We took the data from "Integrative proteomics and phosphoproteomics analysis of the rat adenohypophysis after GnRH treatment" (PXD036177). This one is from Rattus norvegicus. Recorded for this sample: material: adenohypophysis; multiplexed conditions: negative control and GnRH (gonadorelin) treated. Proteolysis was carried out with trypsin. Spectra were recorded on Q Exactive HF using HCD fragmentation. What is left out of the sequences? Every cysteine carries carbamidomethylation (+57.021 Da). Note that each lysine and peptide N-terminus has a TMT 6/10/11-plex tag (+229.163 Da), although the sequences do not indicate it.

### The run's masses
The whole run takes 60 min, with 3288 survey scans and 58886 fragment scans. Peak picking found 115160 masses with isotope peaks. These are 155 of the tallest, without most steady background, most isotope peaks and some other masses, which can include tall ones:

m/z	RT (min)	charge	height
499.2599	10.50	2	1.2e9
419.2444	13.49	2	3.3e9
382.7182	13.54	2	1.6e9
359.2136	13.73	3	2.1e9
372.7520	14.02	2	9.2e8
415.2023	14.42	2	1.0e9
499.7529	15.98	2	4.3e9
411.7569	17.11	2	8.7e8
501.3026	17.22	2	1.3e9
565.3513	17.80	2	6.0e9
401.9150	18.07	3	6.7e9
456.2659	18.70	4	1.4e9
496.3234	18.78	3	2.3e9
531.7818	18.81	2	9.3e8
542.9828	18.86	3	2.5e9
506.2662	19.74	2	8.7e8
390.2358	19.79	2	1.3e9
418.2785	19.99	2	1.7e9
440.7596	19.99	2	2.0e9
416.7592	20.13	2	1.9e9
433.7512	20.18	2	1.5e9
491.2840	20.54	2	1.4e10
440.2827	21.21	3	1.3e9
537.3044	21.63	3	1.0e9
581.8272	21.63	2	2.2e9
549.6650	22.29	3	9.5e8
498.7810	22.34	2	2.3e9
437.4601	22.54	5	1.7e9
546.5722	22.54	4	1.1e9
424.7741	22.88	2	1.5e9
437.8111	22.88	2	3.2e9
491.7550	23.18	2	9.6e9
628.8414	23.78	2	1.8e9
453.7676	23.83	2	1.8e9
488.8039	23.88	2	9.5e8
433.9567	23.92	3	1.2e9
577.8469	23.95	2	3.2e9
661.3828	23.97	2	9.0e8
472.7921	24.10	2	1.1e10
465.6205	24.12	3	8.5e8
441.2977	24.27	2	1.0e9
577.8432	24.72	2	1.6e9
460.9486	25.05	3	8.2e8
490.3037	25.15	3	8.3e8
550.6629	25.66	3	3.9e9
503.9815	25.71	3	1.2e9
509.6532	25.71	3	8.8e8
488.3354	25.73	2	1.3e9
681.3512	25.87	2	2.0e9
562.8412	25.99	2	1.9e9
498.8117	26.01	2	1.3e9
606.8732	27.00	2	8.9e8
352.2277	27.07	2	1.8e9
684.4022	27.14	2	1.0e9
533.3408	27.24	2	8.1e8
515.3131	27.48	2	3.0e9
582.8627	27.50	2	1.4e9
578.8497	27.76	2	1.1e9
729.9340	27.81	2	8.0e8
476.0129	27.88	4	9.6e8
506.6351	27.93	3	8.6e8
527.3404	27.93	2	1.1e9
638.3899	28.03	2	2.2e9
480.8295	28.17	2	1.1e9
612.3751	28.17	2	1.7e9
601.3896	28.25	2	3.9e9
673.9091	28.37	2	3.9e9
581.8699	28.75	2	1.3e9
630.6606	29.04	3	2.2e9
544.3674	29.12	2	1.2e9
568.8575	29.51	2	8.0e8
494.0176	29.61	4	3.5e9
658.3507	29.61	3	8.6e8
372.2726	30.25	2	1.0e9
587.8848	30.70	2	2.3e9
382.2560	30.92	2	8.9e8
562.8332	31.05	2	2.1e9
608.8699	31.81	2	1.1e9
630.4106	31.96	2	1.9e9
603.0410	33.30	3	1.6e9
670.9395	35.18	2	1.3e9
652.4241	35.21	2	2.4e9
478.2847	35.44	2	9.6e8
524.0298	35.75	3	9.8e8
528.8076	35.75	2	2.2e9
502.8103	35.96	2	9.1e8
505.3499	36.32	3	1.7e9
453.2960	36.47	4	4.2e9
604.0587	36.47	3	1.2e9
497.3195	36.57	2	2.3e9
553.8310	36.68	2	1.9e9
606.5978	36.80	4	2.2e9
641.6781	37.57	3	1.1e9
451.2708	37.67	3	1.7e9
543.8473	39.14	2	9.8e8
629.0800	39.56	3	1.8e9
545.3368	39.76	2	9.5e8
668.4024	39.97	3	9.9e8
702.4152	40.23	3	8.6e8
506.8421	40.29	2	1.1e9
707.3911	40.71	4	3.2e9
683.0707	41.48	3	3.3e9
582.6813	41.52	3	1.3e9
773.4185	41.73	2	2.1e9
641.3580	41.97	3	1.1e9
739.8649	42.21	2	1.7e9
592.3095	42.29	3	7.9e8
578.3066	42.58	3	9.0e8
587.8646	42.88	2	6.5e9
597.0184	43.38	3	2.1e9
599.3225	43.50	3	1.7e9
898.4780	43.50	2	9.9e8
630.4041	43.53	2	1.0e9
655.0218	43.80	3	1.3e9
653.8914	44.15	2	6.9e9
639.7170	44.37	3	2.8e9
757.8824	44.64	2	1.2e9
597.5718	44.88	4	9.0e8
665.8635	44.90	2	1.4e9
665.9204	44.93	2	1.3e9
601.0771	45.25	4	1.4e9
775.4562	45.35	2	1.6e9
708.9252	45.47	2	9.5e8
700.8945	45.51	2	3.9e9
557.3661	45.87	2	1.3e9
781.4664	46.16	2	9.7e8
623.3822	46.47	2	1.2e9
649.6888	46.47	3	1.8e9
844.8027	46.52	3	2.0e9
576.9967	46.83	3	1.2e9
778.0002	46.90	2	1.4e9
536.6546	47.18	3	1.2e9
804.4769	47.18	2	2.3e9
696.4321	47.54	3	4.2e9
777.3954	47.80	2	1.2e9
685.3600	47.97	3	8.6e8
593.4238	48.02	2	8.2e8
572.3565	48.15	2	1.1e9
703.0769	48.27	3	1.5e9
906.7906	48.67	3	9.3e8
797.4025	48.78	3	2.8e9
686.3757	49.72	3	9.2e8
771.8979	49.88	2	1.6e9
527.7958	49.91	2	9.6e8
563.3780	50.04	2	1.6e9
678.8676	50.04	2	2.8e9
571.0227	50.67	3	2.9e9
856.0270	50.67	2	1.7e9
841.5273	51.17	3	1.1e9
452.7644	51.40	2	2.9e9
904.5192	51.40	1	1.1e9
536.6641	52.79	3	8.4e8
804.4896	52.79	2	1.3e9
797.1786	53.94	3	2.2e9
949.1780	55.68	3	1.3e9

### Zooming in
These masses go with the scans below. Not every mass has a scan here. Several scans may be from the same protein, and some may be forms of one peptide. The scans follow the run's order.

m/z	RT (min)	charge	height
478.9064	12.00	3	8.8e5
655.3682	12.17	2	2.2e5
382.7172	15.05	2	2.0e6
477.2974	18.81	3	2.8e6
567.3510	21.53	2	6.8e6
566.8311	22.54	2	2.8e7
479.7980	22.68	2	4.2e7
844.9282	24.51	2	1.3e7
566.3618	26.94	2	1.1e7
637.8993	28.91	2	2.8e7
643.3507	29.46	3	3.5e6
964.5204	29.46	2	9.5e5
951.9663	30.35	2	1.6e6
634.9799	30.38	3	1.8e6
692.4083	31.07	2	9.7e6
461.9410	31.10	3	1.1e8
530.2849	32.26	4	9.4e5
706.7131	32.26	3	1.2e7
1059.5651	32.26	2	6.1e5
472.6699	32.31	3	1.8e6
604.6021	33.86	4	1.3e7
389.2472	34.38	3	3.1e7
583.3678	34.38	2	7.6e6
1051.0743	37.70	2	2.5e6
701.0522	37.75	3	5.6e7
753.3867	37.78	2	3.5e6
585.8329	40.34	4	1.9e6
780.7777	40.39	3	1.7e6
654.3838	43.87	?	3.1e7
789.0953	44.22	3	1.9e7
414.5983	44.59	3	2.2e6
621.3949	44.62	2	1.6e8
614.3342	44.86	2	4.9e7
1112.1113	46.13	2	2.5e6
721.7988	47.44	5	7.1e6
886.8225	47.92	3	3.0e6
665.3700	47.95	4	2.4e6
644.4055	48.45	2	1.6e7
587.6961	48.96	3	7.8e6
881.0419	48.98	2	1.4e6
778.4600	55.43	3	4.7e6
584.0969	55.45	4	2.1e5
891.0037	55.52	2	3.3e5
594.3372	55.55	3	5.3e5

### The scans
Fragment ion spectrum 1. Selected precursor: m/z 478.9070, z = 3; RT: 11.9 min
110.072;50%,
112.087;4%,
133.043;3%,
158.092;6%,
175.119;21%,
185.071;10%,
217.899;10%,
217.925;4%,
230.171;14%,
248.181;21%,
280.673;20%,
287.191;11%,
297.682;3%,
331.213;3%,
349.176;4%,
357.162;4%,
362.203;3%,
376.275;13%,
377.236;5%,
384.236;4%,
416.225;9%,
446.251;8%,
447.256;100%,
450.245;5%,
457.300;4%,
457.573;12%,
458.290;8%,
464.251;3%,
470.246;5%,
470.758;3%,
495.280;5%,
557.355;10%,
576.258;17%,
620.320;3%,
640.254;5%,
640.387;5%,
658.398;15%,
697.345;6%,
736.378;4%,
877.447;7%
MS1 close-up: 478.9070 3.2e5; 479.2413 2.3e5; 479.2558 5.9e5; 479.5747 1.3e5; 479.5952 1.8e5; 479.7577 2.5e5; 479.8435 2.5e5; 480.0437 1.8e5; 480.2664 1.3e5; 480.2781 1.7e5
Proposed sequence: VEVTHCGTM[Oxidation]R
Confidence: 0.99
Annotated peaks: y1 = 175.12, y5 = 640.25, b2 = 458.29, b3 = 557.36, b4 = 658.40, y1-NH3 = 158.09, y4-CH4SO = 416.23, y5-CH4SO = 576.26, b4-H2O = 640.39, prec-CH4SO(3+) = 457.57, immonium H = 110.07, immonium R-NH3 = 112.09, immonium C(cam) = 133.04, whole tag = 230.17

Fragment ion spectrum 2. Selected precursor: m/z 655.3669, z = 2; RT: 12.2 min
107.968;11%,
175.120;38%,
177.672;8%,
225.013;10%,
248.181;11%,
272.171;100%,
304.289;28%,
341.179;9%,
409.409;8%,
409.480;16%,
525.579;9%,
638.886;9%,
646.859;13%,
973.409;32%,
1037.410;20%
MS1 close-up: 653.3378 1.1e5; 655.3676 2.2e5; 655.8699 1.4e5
Proposed sequence: not identified

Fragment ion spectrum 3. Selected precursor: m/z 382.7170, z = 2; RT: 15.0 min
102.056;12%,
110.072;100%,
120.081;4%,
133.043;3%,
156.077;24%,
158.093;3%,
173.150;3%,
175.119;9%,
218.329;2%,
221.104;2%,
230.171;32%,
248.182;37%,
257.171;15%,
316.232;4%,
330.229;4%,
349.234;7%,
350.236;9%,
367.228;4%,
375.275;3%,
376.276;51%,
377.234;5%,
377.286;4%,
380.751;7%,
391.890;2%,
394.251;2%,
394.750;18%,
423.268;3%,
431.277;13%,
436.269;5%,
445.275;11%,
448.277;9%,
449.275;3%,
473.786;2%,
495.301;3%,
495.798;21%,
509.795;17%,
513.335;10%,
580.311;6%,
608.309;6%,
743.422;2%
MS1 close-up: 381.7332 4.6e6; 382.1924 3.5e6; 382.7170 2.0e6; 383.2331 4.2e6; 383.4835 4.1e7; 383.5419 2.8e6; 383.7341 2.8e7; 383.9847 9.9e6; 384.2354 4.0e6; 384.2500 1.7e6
Proposed sequence: none found

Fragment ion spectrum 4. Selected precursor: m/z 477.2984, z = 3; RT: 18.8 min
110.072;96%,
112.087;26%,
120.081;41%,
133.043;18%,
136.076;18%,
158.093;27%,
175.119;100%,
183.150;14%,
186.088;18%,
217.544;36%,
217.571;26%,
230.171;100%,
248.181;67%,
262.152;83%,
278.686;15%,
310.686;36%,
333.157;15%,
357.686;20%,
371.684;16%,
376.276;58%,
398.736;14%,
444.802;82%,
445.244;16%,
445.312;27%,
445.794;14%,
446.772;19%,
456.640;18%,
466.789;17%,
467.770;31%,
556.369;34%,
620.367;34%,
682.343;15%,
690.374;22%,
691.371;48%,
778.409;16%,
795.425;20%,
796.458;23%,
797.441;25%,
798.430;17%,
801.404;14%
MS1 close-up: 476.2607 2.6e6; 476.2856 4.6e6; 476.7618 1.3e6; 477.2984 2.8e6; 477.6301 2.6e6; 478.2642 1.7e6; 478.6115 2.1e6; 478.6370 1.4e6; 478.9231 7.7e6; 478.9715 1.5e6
Proposed sequence: no reliable match

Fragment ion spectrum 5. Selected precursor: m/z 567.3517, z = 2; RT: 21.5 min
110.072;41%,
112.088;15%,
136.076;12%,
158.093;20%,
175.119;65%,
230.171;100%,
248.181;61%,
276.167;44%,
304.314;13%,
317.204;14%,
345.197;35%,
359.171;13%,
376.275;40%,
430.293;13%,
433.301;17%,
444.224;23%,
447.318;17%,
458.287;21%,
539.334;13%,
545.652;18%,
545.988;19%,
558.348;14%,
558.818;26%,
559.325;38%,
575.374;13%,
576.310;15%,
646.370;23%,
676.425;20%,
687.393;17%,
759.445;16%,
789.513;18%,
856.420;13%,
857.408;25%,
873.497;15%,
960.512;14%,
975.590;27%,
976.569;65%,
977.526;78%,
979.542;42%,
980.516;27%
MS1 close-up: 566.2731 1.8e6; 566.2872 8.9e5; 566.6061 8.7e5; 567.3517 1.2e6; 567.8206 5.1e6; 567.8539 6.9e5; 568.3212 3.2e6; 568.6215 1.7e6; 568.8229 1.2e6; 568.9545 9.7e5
Proposed sequence: DIGTAAK
Confidence: 0.80
Other possibilities: DITGAAK - 0.05
The peaks leave doubt about the order of one residue pair.
Annotated peaks under the best match: y1 = 376.28, y2 = 447.32, y5 = 676.43, y6 = 789.51, b1 = 345.20, b2 = 458.29, b5 = 687.39, a1 = 317.20, a2 = 430.29, prec-H2O(2+) = 558.35, whole tag = 230.17

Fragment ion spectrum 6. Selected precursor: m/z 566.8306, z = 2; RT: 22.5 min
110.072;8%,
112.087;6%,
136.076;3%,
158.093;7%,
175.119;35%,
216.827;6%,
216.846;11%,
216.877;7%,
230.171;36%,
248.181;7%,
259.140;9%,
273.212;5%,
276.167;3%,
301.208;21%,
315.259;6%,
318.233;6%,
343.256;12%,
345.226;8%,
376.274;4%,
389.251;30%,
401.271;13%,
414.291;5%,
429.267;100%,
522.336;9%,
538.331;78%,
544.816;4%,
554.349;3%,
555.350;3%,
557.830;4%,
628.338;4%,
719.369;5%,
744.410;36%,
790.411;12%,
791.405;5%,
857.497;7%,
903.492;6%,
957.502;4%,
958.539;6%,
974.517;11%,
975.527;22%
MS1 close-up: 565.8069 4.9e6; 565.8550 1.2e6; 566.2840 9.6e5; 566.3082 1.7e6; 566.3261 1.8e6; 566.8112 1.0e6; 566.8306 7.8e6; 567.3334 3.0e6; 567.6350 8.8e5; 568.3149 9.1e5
Proposed sequence: LATGGDITR
Confidence: 0.99
Annotated peaks: y1 = 175.12, y2 = 276.17, y3 = 389.25, y7 = 719.37, y8 = 790.41, b1 = 343.26, b2 = 414.29, b6 = 744.41, b7 = 857.50, b8 = 958.54, y1-NH3 = 158.09, y2-NH3 = 259.14, b4-H2O = 554.35, a1 = 315.26, prec-H2O(2+) = 557.83, immonium R-NH3 = 112.09, whole tag = 230.17

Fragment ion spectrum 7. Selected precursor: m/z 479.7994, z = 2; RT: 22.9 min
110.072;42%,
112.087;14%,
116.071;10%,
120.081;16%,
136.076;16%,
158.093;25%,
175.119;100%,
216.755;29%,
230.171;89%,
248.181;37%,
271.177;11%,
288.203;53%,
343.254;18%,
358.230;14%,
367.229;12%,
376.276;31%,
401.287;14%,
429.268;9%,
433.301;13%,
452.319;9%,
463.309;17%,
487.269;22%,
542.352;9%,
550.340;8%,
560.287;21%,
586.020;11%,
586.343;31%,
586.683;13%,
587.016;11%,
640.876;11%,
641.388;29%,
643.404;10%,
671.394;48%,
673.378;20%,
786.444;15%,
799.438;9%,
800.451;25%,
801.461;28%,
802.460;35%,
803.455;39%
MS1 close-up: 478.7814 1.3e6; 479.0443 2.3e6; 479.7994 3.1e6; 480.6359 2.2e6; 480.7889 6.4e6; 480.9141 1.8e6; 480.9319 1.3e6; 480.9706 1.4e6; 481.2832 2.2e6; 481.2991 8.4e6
Proposed sequence: GAAELIR
Confidence: 0.65
Annotated peaks: y1 = 175.12, y2 = 288.20, y3 = 401.29, b2 = 358.23, b3 = 429.27, b5 = 671.39, y1-NH3 = 158.09, y2-NH3 = 271.18, immonium R-NH3 = 112.09, whole tag = 230.17

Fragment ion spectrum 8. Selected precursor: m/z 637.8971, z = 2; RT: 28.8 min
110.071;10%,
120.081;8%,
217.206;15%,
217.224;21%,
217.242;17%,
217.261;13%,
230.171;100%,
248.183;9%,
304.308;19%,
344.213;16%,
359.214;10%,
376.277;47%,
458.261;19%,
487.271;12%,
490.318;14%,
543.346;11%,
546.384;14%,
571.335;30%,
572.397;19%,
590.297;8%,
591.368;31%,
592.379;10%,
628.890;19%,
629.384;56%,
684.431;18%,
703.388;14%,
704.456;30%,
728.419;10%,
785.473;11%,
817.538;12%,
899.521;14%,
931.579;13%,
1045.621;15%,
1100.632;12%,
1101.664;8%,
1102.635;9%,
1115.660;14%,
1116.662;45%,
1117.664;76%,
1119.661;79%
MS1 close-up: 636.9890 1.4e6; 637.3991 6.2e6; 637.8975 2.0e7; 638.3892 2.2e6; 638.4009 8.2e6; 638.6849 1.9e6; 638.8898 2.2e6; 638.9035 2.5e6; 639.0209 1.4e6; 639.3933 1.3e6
Proposed sequence: NNLLTNK
Confidence: 0.99
Annotated peaks: y1 = 376.28, y2 = 490.32, y3 = 591.37, y4 = 704.46, y5 = 817.54, y6 = 931.58, b1 = 344.21, b2 = 458.26, b3 = 571.34, b4 = 684.43, b5 = 785.47, b6 = 899.52, a3 = 543.35, prec-H2O(2+) = 628.89, prec-NH3(2+) = 629.38, whole tag = 230.17

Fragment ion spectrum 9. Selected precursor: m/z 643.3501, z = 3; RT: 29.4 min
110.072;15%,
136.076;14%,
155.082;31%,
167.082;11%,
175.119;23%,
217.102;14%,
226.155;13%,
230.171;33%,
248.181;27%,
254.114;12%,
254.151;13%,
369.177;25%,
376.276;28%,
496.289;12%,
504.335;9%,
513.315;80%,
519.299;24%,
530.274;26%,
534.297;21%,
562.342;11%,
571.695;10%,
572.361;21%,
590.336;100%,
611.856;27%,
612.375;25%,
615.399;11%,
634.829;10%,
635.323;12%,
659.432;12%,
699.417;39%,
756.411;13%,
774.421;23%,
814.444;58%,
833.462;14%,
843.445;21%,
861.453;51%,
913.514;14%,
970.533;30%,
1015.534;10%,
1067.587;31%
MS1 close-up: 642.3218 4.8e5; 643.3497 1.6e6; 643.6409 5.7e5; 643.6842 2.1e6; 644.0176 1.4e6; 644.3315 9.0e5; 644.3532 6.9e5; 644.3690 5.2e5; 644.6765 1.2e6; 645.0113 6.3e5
Proposed sequence: TSTAPSSPGVDSVPLQR
Confidence: 0.99
Annotated peaks: y1 = 175.12, y4 = 513.32, y6 = 699.42, y7 = 814.44, y8 = 913.51, y9 = 970.53, y10 = 1067.59, y10(2+) = 534.30, b3 = 519.30, b4 = 590.34, b6 = 774.42, b7 = 861.45, b9 = 1015.53, y4-NH3 = 496.29, b6-H2O = 756.41, b7-H2O = 843.45, a4 = 562.34, a7 = 833.46, internal PG = 155.08, internal PGV = 254.15, internal PSSP = 369.18, whole tag = 230.17

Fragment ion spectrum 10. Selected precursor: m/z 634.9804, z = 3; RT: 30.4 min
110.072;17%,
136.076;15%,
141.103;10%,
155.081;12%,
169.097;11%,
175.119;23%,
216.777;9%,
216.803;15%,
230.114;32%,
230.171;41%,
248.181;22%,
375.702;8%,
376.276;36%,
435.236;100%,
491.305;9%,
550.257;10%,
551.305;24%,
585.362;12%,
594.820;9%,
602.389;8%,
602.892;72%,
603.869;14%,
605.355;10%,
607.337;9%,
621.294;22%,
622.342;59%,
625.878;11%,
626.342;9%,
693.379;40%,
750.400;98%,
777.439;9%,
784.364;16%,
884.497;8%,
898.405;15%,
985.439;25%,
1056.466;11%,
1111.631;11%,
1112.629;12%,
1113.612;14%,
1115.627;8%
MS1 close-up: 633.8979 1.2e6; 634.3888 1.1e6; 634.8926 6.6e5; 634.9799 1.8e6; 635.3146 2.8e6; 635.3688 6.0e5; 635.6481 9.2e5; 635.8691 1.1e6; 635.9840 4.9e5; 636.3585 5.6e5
Proposed sequence: ASYAAGPASNYADPYR
Confidence: 0.99
Annotated peaks: y1 = 175.12, y3 = 435.24, y6 = 784.36, y7 = 898.41, y8 = 985.44, b3 = 551.31, b4 = 622.34, b5 = 693.38, b6 = 750.40, internal PA-CO = 141.10, internal GP = 155.08, internal PA = 169.10, immonium Y = 136.08, whole tag = 230.17

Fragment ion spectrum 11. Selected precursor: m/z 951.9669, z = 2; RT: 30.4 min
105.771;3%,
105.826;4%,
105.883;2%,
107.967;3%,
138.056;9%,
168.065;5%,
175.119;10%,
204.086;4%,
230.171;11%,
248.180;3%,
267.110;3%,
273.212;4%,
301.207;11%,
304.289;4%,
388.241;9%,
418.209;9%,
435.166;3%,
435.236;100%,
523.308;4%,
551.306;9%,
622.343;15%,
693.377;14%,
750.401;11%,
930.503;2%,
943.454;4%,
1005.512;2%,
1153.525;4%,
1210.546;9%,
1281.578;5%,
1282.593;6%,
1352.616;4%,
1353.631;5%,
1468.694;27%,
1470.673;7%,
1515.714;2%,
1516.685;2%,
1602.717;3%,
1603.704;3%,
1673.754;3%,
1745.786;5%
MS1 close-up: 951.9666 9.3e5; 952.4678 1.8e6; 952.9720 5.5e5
Same neutral mass as scan 10, in a different charge state and at about the same time. Recurring here: that scan's b3, b4, b5, b6, y1 and y3.
Proposed sequence: ASYAAGPASNYADPYR
Confidence: 0.99
Annotated peaks: y1 = 175.12, y3 = 435.24, y10 = 1153.53, y11 = 1210.55, y12 = 1281.58, y13 = 1352.62, y14 = 1515.71, y15 = 1602.72, b1 = 301.21, b2 = 388.24, b3 = 551.31, b4 = 622.34, b5 = 693.38, b6 = 750.40, b9 = 1005.51, b13 = 1468.69, y3-NH3 = 418.21, a1 = 273.21, a3 = 523.31, prec-NH3(2+) = 943.45, whole tag = 230.17, y13 13C = 1353.63

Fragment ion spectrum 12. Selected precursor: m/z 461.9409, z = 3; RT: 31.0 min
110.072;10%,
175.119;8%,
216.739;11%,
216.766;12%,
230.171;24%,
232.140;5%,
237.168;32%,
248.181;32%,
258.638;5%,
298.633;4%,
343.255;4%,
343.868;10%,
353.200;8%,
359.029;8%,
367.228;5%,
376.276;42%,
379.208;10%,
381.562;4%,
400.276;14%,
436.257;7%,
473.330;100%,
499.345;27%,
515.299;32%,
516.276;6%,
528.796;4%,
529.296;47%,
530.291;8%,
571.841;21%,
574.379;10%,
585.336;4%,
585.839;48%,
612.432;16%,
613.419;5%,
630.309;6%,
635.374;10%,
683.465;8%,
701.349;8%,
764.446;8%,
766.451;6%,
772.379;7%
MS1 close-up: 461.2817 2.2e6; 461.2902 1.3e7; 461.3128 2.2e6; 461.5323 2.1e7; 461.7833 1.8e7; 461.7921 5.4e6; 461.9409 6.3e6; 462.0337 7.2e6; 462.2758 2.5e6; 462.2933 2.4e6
Proposed sequence: AVVLAANHFGR
Confidence: 0.99
Annotated peaks: y1 = 175.12, y2 = 232.14, y3 = 379.21, y4 = 516.28, y4(2+) = 258.64, y5 = 630.31, y6 = 701.35, y7 = 772.38, b2 = 400.28, b3 = 499.35, b4 = 612.43, b5 = 683.47, immonium H = 110.07, whole tag = 230.17

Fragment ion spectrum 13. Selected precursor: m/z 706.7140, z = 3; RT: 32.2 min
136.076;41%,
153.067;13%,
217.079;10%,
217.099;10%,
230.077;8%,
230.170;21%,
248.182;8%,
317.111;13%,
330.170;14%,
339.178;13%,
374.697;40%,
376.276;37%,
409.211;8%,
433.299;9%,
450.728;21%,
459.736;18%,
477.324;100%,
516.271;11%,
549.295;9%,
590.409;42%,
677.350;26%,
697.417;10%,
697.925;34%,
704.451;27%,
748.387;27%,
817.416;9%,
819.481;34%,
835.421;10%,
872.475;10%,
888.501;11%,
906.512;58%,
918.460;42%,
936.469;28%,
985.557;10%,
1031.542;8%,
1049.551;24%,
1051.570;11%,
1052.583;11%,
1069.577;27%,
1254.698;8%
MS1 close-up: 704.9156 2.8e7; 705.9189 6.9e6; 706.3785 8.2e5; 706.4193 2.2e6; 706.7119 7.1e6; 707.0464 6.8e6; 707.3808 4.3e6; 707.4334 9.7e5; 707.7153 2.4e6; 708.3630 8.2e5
Proposed sequence: M[Oxidation]ATQASTLYSN[Deamidated]NITK
Confidence: 0.90
Other possibilities: M[Oxidation]ATQASTLYSNN[Deamidated]ITK - 0.05
Positional isomers that this scan does not fully resolve.
Annotated peaks under the best match: y1 = 376.28, y2 = 477.32, y3 = 590.41, y4 = 704.45, y5 = 819.48, y6 = 906.51, y7 = 1069.58, b3 = 549.30, b4 = 677.35, b5 = 748.39, b6 = 835.42, b7 = 936.47, b8 = 1049.55, y6-H2O = 888.50, y7-H2O = 1051.57, b6-H2O = 817.42, b7-CH4SO = 872.48, b7-H2O = 918.46, b8-CH4SO = 985.56, b8-H2O = 1031.54, internal N[Deamidated]N = 230.08, internal SN[Deamidated]N = 317.11, immonium Y = 136.08, whole tag = 230.17, y7-H2O 13C = 1052.58

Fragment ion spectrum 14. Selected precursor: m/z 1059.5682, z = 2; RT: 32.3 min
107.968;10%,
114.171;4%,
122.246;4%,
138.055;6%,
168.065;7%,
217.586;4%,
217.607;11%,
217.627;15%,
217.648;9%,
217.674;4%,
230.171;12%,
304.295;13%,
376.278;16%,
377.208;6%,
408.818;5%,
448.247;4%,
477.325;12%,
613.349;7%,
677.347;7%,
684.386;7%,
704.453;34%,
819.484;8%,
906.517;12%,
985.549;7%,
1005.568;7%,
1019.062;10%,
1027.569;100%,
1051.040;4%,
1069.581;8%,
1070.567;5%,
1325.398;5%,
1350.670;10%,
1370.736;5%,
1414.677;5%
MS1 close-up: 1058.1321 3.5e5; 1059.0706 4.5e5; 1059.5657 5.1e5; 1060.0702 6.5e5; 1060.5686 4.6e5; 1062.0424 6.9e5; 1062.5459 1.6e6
Same neutral mass as scan 13, in a different charge state and at about the same time. Recurring here: that scan's b4, y1, y2, y4, y5, y6 and y7.
Proposed sequence: M[Oxidation]ATQASTLYSN[Deamidated]NITK
Confidence: 0.99
Annotated peaks: y1 = 376.28, y2 = 477.33, y4 = 704.45, y5 = 819.48, y6 = 906.52, y7 = 1069.58, y10 = 1370.74, b1 = 377.21, b2 = 448.25, b4 = 677.35, b11 = 1414.68, b4-CH4SO = 613.35, prec-CH4SO(2+) = 1027.57, prec-NH3(2+) = 1051.04, whole tag = 230.17

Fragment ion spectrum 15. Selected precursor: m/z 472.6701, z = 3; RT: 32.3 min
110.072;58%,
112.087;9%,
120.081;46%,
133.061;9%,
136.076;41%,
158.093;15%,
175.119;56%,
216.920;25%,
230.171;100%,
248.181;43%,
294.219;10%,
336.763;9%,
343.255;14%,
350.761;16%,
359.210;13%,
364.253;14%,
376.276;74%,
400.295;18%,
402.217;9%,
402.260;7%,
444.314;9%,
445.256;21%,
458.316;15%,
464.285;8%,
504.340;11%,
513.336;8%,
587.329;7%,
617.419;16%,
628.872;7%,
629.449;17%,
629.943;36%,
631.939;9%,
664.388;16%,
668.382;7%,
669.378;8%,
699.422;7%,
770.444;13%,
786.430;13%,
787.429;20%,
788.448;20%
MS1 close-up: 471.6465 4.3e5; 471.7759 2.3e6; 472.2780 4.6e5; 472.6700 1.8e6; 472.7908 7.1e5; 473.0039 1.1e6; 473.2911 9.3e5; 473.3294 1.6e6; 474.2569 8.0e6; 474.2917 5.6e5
Proposed sequence: LVAGKLK
Confidence: 0.40
Other possibilities: KLIVAGK - 0.10
More than one peptide fits the precursor and some of the fragments.
Annotated peaks under the best match: y1 = 376.28, b1 = 343.26, whole tag = 230.17

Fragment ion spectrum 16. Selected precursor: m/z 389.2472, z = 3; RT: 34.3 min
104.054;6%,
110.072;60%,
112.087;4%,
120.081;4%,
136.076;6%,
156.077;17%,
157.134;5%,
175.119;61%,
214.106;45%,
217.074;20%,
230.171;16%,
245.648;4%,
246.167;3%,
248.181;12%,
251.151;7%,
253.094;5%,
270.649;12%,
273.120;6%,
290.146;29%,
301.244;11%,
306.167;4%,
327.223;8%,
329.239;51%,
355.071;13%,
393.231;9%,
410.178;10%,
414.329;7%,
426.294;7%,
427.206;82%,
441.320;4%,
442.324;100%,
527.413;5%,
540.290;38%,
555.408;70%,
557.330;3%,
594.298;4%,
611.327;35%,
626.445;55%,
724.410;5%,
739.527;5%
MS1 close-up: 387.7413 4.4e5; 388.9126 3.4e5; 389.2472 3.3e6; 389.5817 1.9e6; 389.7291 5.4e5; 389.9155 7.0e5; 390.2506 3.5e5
Proposed sequence: VLLALHDR
Confidence: 0.99
Annotated peaks: y1 = 175.12, y2 = 290.15, y3 = 427.21, y3(2+) = 214.11, y4 = 540.29, y4(2+) = 270.65, y5 = 611.33, y5(2+) = 306.17, y6 = 724.41, b1 = 329.24, b2 = 442.32, b3 = 555.41, b4 = 626.45, b5 = 739.53, y2-NH3 = 273.12, y3-NH3 = 410.18, y5-NH3 = 594.30, a1 = 301.24, a2 = 414.33, a3 = 527.41, internal LH = 251.15, internal HD = 253.09, immonium H = 110.07, immonium R-NH3 = 112.09, whole tag = 230.17

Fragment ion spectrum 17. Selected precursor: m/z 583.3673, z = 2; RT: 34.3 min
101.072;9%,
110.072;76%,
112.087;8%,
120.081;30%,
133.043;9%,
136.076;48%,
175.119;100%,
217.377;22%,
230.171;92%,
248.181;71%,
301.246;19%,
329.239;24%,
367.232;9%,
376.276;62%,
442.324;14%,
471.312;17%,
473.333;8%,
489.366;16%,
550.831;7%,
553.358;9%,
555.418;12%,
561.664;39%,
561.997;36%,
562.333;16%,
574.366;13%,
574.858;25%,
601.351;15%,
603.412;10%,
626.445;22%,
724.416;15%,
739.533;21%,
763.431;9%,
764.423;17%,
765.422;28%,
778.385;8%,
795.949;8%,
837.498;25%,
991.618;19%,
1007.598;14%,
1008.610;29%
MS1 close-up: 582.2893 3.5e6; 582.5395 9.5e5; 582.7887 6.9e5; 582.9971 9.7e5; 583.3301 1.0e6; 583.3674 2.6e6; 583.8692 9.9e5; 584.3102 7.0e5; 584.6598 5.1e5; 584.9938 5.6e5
The same neutral mass as scan 16, at another charge and at about the same time. Recurring here: scan 16's b1, b2, b4, b5, y1 and y6.
Proposed sequence: VLLALHDR
Confidence: 0.99
Annotated peaks: y1 = 175.12, y6 = 724.42, y7 = 837.50, b1 = 329.24, b2 = 442.32, b4 = 626.45, b5 = 739.53, b7 = 991.62, a1 = 301.25, prec-H2O(2+) = 574.37, prec-NH3(2+) = 574.86, immonium H = 110.07, immonium R-NH3 = 112.09, whole tag = 230.17

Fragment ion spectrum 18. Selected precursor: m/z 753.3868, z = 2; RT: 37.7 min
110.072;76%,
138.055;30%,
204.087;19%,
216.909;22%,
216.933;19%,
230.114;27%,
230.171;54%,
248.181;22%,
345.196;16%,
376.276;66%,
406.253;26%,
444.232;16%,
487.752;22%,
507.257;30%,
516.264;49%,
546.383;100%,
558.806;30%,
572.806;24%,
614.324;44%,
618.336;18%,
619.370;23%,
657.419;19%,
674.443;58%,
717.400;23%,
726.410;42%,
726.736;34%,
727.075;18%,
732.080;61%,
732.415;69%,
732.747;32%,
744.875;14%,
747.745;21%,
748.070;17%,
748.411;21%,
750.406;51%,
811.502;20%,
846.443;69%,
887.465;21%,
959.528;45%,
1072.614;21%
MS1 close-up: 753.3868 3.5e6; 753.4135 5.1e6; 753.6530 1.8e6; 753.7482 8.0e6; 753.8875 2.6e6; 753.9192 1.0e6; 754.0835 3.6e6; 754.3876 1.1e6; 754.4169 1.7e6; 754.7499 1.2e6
Proposed sequence: EIFMHSGLTQN
Confidence: 0.98
Annotated peaks: b3 = 619.37, b4 = 750.41, b5 = 887.47, b5(2+) = 444.23, b6(2+) = 487.75, b7(2+) = 516.26, b8(2+) = 572.81, b7-H2O(2+) = 507.26, b9-H2O(2+) = 614.32, prec-NH3(2+) = 744.88, immonium H = 110.07, whole tag = 230.17

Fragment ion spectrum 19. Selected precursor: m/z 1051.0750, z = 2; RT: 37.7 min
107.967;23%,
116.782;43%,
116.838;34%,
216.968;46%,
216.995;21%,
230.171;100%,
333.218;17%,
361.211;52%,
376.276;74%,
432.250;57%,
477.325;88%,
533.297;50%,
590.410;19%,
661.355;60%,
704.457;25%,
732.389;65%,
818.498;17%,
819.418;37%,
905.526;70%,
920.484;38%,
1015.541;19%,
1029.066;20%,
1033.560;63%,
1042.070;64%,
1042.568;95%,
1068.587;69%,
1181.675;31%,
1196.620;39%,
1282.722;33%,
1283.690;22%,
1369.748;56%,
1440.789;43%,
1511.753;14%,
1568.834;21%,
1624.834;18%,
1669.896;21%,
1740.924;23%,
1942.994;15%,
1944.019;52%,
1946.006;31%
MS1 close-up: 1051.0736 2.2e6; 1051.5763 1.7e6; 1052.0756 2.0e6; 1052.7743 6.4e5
Relative to scan 13, this peptide measures about 16.98 Da lighter. Recurring here: scan 13's y1, y2, y3 and y4.
Proposed sequence: MATQASTLYSNNITK
Confidence: 0.99
Annotated peaks: y1 = 376.28, y2 = 477.33, y3 = 590.41, y4 = 704.46, y5 = 818.50, y6 = 905.53, y7 = 1068.59, y8 = 1181.68, y9 = 1282.72, y10 = 1369.75, y11 = 1440.79, y12 = 1568.83, y13 = 1669.90, y14 = 1740.92, b1 = 361.21, b2 = 432.25, b3 = 533.30, b4 = 661.36, b5 = 732.39, b6 = 819.42, b7 = 920.48, b8 = 1033.56, b9 = 1196.62, b12 = 1511.75, b13 = 1624.83, b8-H2O = 1015.54, a1 = 333.22, prec-H2O(2+) = 1042.07, prec-NH3(2+) = 1042.57, whole tag = 230.17

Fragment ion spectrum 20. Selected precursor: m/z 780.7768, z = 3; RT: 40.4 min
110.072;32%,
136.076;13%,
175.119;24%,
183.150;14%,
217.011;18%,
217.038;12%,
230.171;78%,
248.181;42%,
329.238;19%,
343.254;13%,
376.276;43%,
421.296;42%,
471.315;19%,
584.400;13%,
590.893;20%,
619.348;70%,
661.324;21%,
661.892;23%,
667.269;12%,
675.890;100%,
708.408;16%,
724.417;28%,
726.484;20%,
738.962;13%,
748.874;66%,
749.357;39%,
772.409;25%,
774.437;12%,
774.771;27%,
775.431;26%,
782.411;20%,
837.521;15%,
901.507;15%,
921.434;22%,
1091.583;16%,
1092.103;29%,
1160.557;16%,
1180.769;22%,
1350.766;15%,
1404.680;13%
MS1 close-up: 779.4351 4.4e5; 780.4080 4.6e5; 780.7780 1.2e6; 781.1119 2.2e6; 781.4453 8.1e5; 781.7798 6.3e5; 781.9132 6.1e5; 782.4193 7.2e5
Proposed sequence: NTNSSMGPAAPLEVPLRK
Confidence: 0.90
Annotated peaks: y1 = 376.28, y5(2+) = 421.30, y8 = 1180.77, y8(2+) = 590.89, y12(2+) = 738.96, b7 = 921.43, b10 = 1160.56, prec-H2O(3+) = 774.77, whole tag = 230.17

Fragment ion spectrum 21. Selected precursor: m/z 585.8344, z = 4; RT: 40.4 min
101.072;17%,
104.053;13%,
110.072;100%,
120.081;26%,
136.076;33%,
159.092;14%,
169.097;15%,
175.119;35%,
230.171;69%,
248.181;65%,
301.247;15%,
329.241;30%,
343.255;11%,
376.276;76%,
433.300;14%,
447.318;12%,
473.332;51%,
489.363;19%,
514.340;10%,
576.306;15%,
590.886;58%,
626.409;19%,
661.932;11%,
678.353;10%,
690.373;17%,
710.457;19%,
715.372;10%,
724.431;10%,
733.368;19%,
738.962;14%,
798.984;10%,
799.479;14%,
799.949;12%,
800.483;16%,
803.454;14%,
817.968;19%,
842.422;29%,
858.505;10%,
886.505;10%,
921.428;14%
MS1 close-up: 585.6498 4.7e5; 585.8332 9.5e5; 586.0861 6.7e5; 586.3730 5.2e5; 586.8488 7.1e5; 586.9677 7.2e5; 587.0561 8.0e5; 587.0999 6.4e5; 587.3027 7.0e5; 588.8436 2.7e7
The same neutral mass as scan 20, in a different charge state and at about the same time. Shared peaks include that scan's b7, y1, y8(2+) and y12(2+).
Proposed sequence: NTNSSMGPAAPLEVPLRK
Confidence: 0.90
Annotated peaks: y1 = 376.28, y4(3+) = 248.18, y8(2+) = 590.89, y9(2+) = 626.41, y10(2+) = 661.93, y11(2+) = 710.46, y12(2+) = 738.96, b5 = 733.37, b7 = 921.43, immonium M = 104.05, whole tag = 230.17

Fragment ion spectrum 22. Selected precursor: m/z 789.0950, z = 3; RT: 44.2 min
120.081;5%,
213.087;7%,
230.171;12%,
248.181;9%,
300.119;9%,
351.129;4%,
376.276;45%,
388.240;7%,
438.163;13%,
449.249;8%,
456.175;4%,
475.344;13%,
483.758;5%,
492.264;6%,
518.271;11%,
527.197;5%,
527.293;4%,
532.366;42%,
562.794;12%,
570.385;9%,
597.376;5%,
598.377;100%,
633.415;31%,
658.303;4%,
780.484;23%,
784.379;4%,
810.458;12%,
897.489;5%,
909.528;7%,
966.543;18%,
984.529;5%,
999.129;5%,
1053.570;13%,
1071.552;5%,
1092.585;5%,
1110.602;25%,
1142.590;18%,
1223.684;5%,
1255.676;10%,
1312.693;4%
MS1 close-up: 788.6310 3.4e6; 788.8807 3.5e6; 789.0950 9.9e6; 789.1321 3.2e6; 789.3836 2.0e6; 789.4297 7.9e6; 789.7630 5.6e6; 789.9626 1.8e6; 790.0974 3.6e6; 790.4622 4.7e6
Proposed sequence: GTPIPDSSSALGSGEFTGVK
Confidence: 0.99
Annotated peaks: y1 = 376.28, y2 = 475.34, y3 = 532.37, y4 = 633.42, y5 = 780.48, y6 = 909.53, y7 = 966.54, y8 = 1053.57, y8(2+) = 527.29, y9 = 1110.60, y10 = 1223.68, b2 = 388.24, b4 = 598.38, b6 = 810.46, b7 = 897.49, b8 = 984.53, b9 = 1071.55, b10 = 1142.59, b11 = 1255.68, b12 = 1312.69, y9-H2O = 1092.59, a4 = 570.39, internal PD = 213.09, internal PDS = 300.12, immonium F = 120.08, whole tag = 230.17

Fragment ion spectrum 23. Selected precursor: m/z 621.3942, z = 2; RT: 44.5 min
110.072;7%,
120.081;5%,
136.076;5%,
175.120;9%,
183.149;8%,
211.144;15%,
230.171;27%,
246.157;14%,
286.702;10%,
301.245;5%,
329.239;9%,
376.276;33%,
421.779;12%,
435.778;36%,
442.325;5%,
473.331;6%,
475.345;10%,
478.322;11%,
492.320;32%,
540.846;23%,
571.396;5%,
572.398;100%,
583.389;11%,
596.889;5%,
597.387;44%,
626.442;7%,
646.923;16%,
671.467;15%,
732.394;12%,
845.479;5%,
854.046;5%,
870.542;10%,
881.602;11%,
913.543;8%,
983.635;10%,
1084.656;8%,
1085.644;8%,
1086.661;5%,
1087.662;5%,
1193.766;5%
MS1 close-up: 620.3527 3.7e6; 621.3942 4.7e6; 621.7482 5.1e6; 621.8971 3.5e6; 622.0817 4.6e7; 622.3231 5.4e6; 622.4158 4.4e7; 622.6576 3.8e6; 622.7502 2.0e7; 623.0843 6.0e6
Proposed sequence: VLLELAGAAR
Confidence: 0.90
Annotated peaks: y1 = 175.12, y2 = 246.16, y9 = 913.54, b1 = 329.24, b2 = 442.33, a1 = 301.25, whole tag = 230.17
Apparently also in the isolation window: KGPELPLVPVK [z=3] - y1 = 376.28, y2 = 475.35, y3 = 572.40, y4 = 671.47, b4 = 870.54, y6 = 881.60, b5 = 983.64, b7 = 1193.77

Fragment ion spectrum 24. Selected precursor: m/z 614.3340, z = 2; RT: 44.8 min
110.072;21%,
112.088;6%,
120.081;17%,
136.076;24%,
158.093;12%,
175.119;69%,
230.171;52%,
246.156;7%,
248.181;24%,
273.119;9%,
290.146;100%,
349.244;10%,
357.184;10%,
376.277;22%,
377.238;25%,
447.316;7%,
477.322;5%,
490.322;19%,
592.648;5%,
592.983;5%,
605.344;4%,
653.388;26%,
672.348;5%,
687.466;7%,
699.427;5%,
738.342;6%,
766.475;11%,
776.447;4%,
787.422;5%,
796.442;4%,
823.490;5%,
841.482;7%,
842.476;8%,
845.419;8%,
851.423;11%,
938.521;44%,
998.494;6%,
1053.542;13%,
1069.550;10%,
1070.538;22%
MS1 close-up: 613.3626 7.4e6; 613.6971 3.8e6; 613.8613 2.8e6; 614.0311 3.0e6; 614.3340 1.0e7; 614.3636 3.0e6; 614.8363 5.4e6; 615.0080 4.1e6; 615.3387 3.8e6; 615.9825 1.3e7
Proposed sequence: FLYLGDDR
Confidence: 0.99
Annotated peaks: y1 = 175.12, y2 = 290.15, y6 = 738.34, y7 = 851.42, b1 = 377.24, b2 = 490.32, b3 = 653.39, b4 = 766.48, b5 = 823.49, b6 = 938.52, b7 = 1053.54, y1-NH3 = 158.09, y2-NH3 = 273.12, a1 = 349.24, immonium R-NH3 = 112.09, immonium F = 120.08, immonium Y = 136.08, whole tag = 230.17

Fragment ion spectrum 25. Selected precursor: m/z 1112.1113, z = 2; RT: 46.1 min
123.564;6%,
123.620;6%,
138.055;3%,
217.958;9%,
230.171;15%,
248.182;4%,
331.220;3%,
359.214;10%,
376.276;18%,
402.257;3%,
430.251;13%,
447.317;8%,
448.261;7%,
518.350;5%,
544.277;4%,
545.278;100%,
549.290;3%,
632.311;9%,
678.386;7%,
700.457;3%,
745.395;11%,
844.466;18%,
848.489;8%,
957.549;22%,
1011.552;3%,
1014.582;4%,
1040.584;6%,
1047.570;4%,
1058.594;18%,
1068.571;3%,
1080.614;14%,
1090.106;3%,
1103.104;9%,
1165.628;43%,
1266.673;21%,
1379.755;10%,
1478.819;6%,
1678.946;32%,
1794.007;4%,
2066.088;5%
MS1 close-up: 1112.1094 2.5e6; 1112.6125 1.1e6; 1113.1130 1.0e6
Proposed sequence: EAN[Deamidated]SIVITPGYGLCAAK
Confidence: 0.99
Annotated peaks: y1 = 376.28, y2 = 447.32, y3 = 518.35, y4 = 678.39, y6 = 848.49, y7 = 1011.55, y8 = 1068.57, y9 = 1165.63, y10 = 1266.67, y11 = 1379.76, y12 = 1478.82, y14 = 1678.95, b1 = 359.21, b2 = 430.25, b3 = 545.28, b4 = 632.31, b5 = 745.40, b6 = 844.47, b7 = 957.55, b8 = 1058.59, b8-H2O = 1040.58, a1 = 331.22, a2 = 402.26, prec-H2O(2+) = 1103.10, whole tag = 230.17

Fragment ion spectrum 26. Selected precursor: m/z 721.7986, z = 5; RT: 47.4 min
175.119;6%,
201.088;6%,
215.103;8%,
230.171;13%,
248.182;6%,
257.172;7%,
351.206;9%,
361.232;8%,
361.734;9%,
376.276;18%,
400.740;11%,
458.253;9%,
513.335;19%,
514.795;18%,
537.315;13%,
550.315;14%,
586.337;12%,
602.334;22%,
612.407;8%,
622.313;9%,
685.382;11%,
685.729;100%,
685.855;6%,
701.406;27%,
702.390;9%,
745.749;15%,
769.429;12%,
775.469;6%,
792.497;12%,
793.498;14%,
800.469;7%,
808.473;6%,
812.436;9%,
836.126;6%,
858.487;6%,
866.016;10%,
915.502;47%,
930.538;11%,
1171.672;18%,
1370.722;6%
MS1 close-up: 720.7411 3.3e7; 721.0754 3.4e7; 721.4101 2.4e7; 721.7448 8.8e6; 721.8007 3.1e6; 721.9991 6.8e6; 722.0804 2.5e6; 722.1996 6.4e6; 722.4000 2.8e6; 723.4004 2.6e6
Proposed sequence: EGSVVVDLAAEAGGNFETTKPGELYVHK
Confidence: 0.99
Annotated peaks: y1 = 376.28, y2 = 513.34, y2(2+) = 257.17, y3 = 612.41, y4 = 775.47, y8 = 1171.67, y8(2+) = 586.34, y11(2+) = 866.02, y12(2+) = 930.54, y16(3+) = 745.75, y17(3+) = 769.43, y18(3+) = 812.44, y19(3+) = 836.13, b4 = 602.33, b5 = 701.41, b6 = 800.47, b7 = 915.50, b12 = 1370.72, internal AE = 201.09, internal VD = 215.10, whole tag = 230.17

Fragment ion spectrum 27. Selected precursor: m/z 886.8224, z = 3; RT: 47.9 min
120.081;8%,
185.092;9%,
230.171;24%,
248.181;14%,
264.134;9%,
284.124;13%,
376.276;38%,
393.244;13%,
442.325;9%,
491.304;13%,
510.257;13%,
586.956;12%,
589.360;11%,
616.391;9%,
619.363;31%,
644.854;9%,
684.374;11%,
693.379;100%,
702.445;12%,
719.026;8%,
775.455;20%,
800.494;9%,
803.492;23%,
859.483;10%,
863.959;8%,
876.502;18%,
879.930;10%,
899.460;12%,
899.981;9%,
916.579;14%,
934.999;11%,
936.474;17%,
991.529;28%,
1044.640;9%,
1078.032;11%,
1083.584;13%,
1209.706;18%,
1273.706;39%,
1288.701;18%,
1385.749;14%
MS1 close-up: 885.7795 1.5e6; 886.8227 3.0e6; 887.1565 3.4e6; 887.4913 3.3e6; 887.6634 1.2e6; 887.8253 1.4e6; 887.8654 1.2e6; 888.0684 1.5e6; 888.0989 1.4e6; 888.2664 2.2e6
Proposed sequence: VLM[Oxidation]LTLQNDPPSLDTGVQDK
Confidence: 0.99
Annotated peaks: y1 = 376.28, y2 = 491.30, y3 = 619.36, y5 = 775.46, y6 = 876.50, y7 = 991.53, y10 = 1288.70, y10(2+) = 644.85, y11 = 1385.75, y11(2+) = 693.38, b2 = 442.33, b3 = 589.36, b4 = 702.45, b5 = 803.49, b6 = 916.58, b7 = 1044.64, b9 = 1273.71, y6-NH3 = 859.48, y11-H2O(2+) = 684.37, b9-CH4SO = 1209.71, internal PS = 185.09, internal PPSLD = 510.26, whole tag = 230.17

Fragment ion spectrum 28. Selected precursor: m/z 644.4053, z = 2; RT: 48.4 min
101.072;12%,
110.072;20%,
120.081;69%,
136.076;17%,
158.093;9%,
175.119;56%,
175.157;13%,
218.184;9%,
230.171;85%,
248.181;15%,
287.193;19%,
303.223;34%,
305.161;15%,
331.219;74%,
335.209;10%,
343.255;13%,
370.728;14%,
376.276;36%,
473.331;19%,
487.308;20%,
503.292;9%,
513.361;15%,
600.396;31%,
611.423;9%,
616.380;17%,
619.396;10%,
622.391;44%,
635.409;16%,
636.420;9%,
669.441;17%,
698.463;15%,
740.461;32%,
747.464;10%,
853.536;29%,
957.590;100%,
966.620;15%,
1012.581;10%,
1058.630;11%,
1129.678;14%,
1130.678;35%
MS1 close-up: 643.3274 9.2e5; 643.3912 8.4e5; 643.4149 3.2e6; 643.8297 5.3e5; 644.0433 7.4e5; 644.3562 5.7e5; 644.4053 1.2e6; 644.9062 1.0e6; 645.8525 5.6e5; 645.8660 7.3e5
Proposed sequence: TPQLALIFR
Confidence: 0.99
Annotated peaks: y1 = 175.12, y5 = 619.40, y8 = 957.59, b1 = 331.22, b6 = 853.54, b7 = 966.62, y1-NH3 = 158.09, y2-NH3 = 305.16, a1 = 303.22, immonium Q = 101.07, immonium F = 120.08, whole tag = 230.17

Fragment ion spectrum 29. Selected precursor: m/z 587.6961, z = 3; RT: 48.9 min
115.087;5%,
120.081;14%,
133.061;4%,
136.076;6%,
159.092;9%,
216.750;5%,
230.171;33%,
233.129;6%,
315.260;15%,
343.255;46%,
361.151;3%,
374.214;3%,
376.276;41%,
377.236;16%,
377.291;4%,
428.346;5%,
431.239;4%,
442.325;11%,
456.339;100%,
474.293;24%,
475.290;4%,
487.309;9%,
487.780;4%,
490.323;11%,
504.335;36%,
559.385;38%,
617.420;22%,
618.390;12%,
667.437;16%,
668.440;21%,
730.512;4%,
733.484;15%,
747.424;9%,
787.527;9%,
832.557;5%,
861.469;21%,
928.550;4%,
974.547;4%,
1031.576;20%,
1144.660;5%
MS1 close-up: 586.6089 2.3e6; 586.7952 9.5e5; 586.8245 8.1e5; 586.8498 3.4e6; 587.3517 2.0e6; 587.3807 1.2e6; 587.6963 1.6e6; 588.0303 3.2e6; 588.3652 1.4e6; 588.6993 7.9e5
Proposed sequence: LFQENLGLLQK
Confidence: 0.99
Annotated peaks: y1 = 376.28, y2 = 504.34, y3 = 617.42, y5 = 787.53, b1 = 343.26, b2 = 490.32, b4 = 747.42, b5 = 861.47, b6 = 974.55, b7 = 1031.58, b8 = 1144.66, y2-NH3 = 487.31, a1 = 315.26, immonium F = 120.08, whole tag = 230.17

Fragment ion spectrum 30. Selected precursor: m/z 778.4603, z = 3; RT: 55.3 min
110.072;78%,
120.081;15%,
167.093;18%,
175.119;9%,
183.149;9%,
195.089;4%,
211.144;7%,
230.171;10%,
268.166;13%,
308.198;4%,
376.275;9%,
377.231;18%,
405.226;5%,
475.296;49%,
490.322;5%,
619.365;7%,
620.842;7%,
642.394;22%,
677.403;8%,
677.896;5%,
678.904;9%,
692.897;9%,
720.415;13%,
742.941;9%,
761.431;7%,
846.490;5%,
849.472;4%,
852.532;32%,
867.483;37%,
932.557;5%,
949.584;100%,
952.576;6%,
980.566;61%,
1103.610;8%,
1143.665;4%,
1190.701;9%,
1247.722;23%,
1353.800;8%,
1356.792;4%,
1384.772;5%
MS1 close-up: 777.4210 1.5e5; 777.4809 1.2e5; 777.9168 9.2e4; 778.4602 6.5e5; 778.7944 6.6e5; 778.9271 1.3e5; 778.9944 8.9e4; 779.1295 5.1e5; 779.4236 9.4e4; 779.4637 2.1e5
Proposed sequence: FLETFLPLGHPPLPGSLLR
Confidence: 0.99
Annotated peaks: y1 = 175.12, y6 = 642.39, y8 = 852.53, y9 = 949.58, y9(2+) = 475.30, y11 = 1143.67, y13 = 1353.80, y13(2+) = 677.40, b2 = 490.32, b3 = 619.37, b4 = 720.42, b5 = 867.48, b6 = 980.57, b8 = 1190.70, b9 = 1247.72, b10 = 1384.77, b10(2+) = 692.90, b13(2+) = 846.49, y9-NH3 = 932.56, b5-H2O = 849.47, a6 = 952.58, a10 = 1356.79, internal GH-CO = 167.09, internal LP-CO = 183.15, internal GH = 195.09, internal LP = 211.14, internal PLG = 268.17, internal PPL = 308.20, internal PLGH = 405.23, immonium H = 110.07, immonium F = 120.08, whole tag = 230.17

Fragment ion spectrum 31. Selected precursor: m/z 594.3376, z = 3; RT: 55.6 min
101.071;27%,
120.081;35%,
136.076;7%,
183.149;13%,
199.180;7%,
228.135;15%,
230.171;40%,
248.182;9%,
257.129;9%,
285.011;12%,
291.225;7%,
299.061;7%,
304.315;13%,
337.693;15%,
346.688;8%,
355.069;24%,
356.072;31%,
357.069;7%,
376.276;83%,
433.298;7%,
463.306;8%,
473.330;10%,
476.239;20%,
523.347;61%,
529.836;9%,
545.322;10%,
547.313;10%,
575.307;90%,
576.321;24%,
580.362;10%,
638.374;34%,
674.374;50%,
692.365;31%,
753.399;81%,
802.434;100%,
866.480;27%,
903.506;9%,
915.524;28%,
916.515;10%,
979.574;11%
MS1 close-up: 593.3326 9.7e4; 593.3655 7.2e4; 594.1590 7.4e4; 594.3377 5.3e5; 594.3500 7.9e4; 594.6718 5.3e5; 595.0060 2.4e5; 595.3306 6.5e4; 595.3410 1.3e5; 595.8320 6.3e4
Proposed sequence: DMVVQLIDDFK
Confidence: 0.99
Annotated peaks: y1 = 376.28, y2 = 523.35, y3 = 638.37, y4 = 753.40, y5 = 866.48, y6 = 979.57, b2 = 476.24, b3 = 575.31, b4 = 674.37, b5 = 802.43, b6 = 915.52, a3 = 547.31, internal VQ = 228.14, immonium Q = 101.07, immonium F = 120.08, whole tag = 230.17

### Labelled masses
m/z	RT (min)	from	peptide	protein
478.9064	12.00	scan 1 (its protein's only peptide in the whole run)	VEVTHCGTM[Oxidation]R	Ago3 (rests on one peptide)
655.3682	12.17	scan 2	unlabelled	-
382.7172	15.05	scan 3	unlabelled	-
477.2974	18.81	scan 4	unlabelled	-
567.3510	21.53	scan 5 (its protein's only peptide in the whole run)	DIGTAAK (uncertain)	Atp5mc2, if the peptide is right (rests on one peptide)
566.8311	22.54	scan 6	LATGGDITR	Oxsr1
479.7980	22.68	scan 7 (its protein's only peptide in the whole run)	GAAELIR (uncertain)	RCG40763 (A6KNX7), if the peptide is right (rests on one peptide)
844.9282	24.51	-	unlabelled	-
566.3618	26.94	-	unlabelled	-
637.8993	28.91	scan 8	NNLLTNK	Gda
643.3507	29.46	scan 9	TSTAPSSPGVDSVPLQR	Ctnnd2
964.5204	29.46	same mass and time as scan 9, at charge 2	TSTAPSSPGVDSVPLQR	Ctnnd2
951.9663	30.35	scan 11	ASYAAGPASNYADPYR	Ctnnd2
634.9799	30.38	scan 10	ASYAAGPASNYADPYR	Ctnnd2
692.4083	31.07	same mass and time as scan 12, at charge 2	AVVLAANHFGR	Nnt
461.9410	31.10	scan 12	AVVLAANHFGR	Nnt
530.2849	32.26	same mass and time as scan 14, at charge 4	M[Oxidation]ATQASTLYSN[Deamidated]NITK	Nnt
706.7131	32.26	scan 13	M[Oxidation]ATQASTLYSN[Deamidated]NITK (site uncertain)	Nnt
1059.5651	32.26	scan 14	M[Oxidation]ATQASTLYSN[Deamidated]NITK	Nnt
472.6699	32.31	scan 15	LVAGKLK (only a guess)	-
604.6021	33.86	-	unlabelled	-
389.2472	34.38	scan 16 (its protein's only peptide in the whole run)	VLLALHDR	Ash2l (rests on one peptide)
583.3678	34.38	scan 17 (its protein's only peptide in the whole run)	VLLALHDR	Ash2l (rests on one peptide)
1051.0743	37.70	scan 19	MATQASTLYSNNITK	Nnt
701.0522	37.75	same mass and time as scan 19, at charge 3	MATQASTLYSNNITK	Nnt
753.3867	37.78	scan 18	EIFMHSGLTQN	Eps15l1
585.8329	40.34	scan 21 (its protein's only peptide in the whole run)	NTNSSMGPAAPLEVPLRK	Tdrkh (rests on one peptide)
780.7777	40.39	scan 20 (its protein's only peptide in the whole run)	NTNSSMGPAAPLEVPLRK	Tdrkh (rests on one peptide)
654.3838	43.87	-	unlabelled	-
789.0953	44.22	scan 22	GTPIPDSSSALGSGEFTGVK	Eps15l1
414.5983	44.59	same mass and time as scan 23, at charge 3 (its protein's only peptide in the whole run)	VLLELAGAAR	Arrdc2 (rests on one peptide)
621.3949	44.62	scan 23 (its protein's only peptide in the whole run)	VLLELAGAAR	Arrdc2 (rests on one peptide)
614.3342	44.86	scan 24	FLYLGDDR	Gda
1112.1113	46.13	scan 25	EAN[Deamidated]SIVITPGYGLCAAK	Nnt
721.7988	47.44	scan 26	EGSVVVDLAAEAGGNFETTKPGELYVHK	Nnt
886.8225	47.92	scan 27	VLM[Oxidation]LTLQNDPPSLDTGVQDK	Oxsr1
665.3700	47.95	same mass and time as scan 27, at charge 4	VLM[Oxidation]LTLQNDPPSLDTGVQDK	Oxsr1
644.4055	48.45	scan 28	TPQLALIFR	Gda
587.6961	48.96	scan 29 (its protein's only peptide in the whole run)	LFQENLGLLQK	Plekhm2 (rests on one peptide)
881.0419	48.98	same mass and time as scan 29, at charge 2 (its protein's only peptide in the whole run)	LFQENLGLLQK	Plekhm2 (rests on one peptide)
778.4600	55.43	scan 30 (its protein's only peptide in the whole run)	FLETFLPLGHPPLPGSLLR	Ggt7 (rests on one peptide)
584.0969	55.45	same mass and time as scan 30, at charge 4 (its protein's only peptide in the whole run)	FLETFLPLGHPPLPGSLLR	Ggt7 (rests on one peptide)
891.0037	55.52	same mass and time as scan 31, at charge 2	DMVVQLIDDFK	a variant or close relative of Srpk1
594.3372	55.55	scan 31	DMVVQLIDDFK	a variant or close relative of Srpk1

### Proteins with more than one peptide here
- Scans 6 and 27: 2 peptides of Serine/threonine-protein kinase OSR1 (Oxsr1, A0A8I5ZNK2). These scans cover residues 171-179 and 235-254 of its 528 residues.
- Scans 8, 24 and 28: 3 peptides of Guanine deaminase (Gda, F7E134). These scans cover residues 104-112, 366-372 and 526-533 of its 552 residues.
- Scans 9, 10 and 11: 2 peptides of Catenin delta 2 (Ctnnd2, F1M787). These scans cover residues 452-468 and 486-501 of its 1247 residues.
- Scans 12, 13, 14, 19, 25 and 26: 4 peptides of proton-translocating NAD(P)(+) transhydrogenase (Nnt, A0A8I6A0P0). These scans cover residues 258-268, 394-421, 435-449 and 978-994 of its 1141 residues.
- Scans 18 and 22: 2 peptides of Epidermal growth factor receptor substrate 15-like 1 (Eps15l1, A0A8I6A726). These scans cover residues 301-311 and 365-384 of its 925 residues.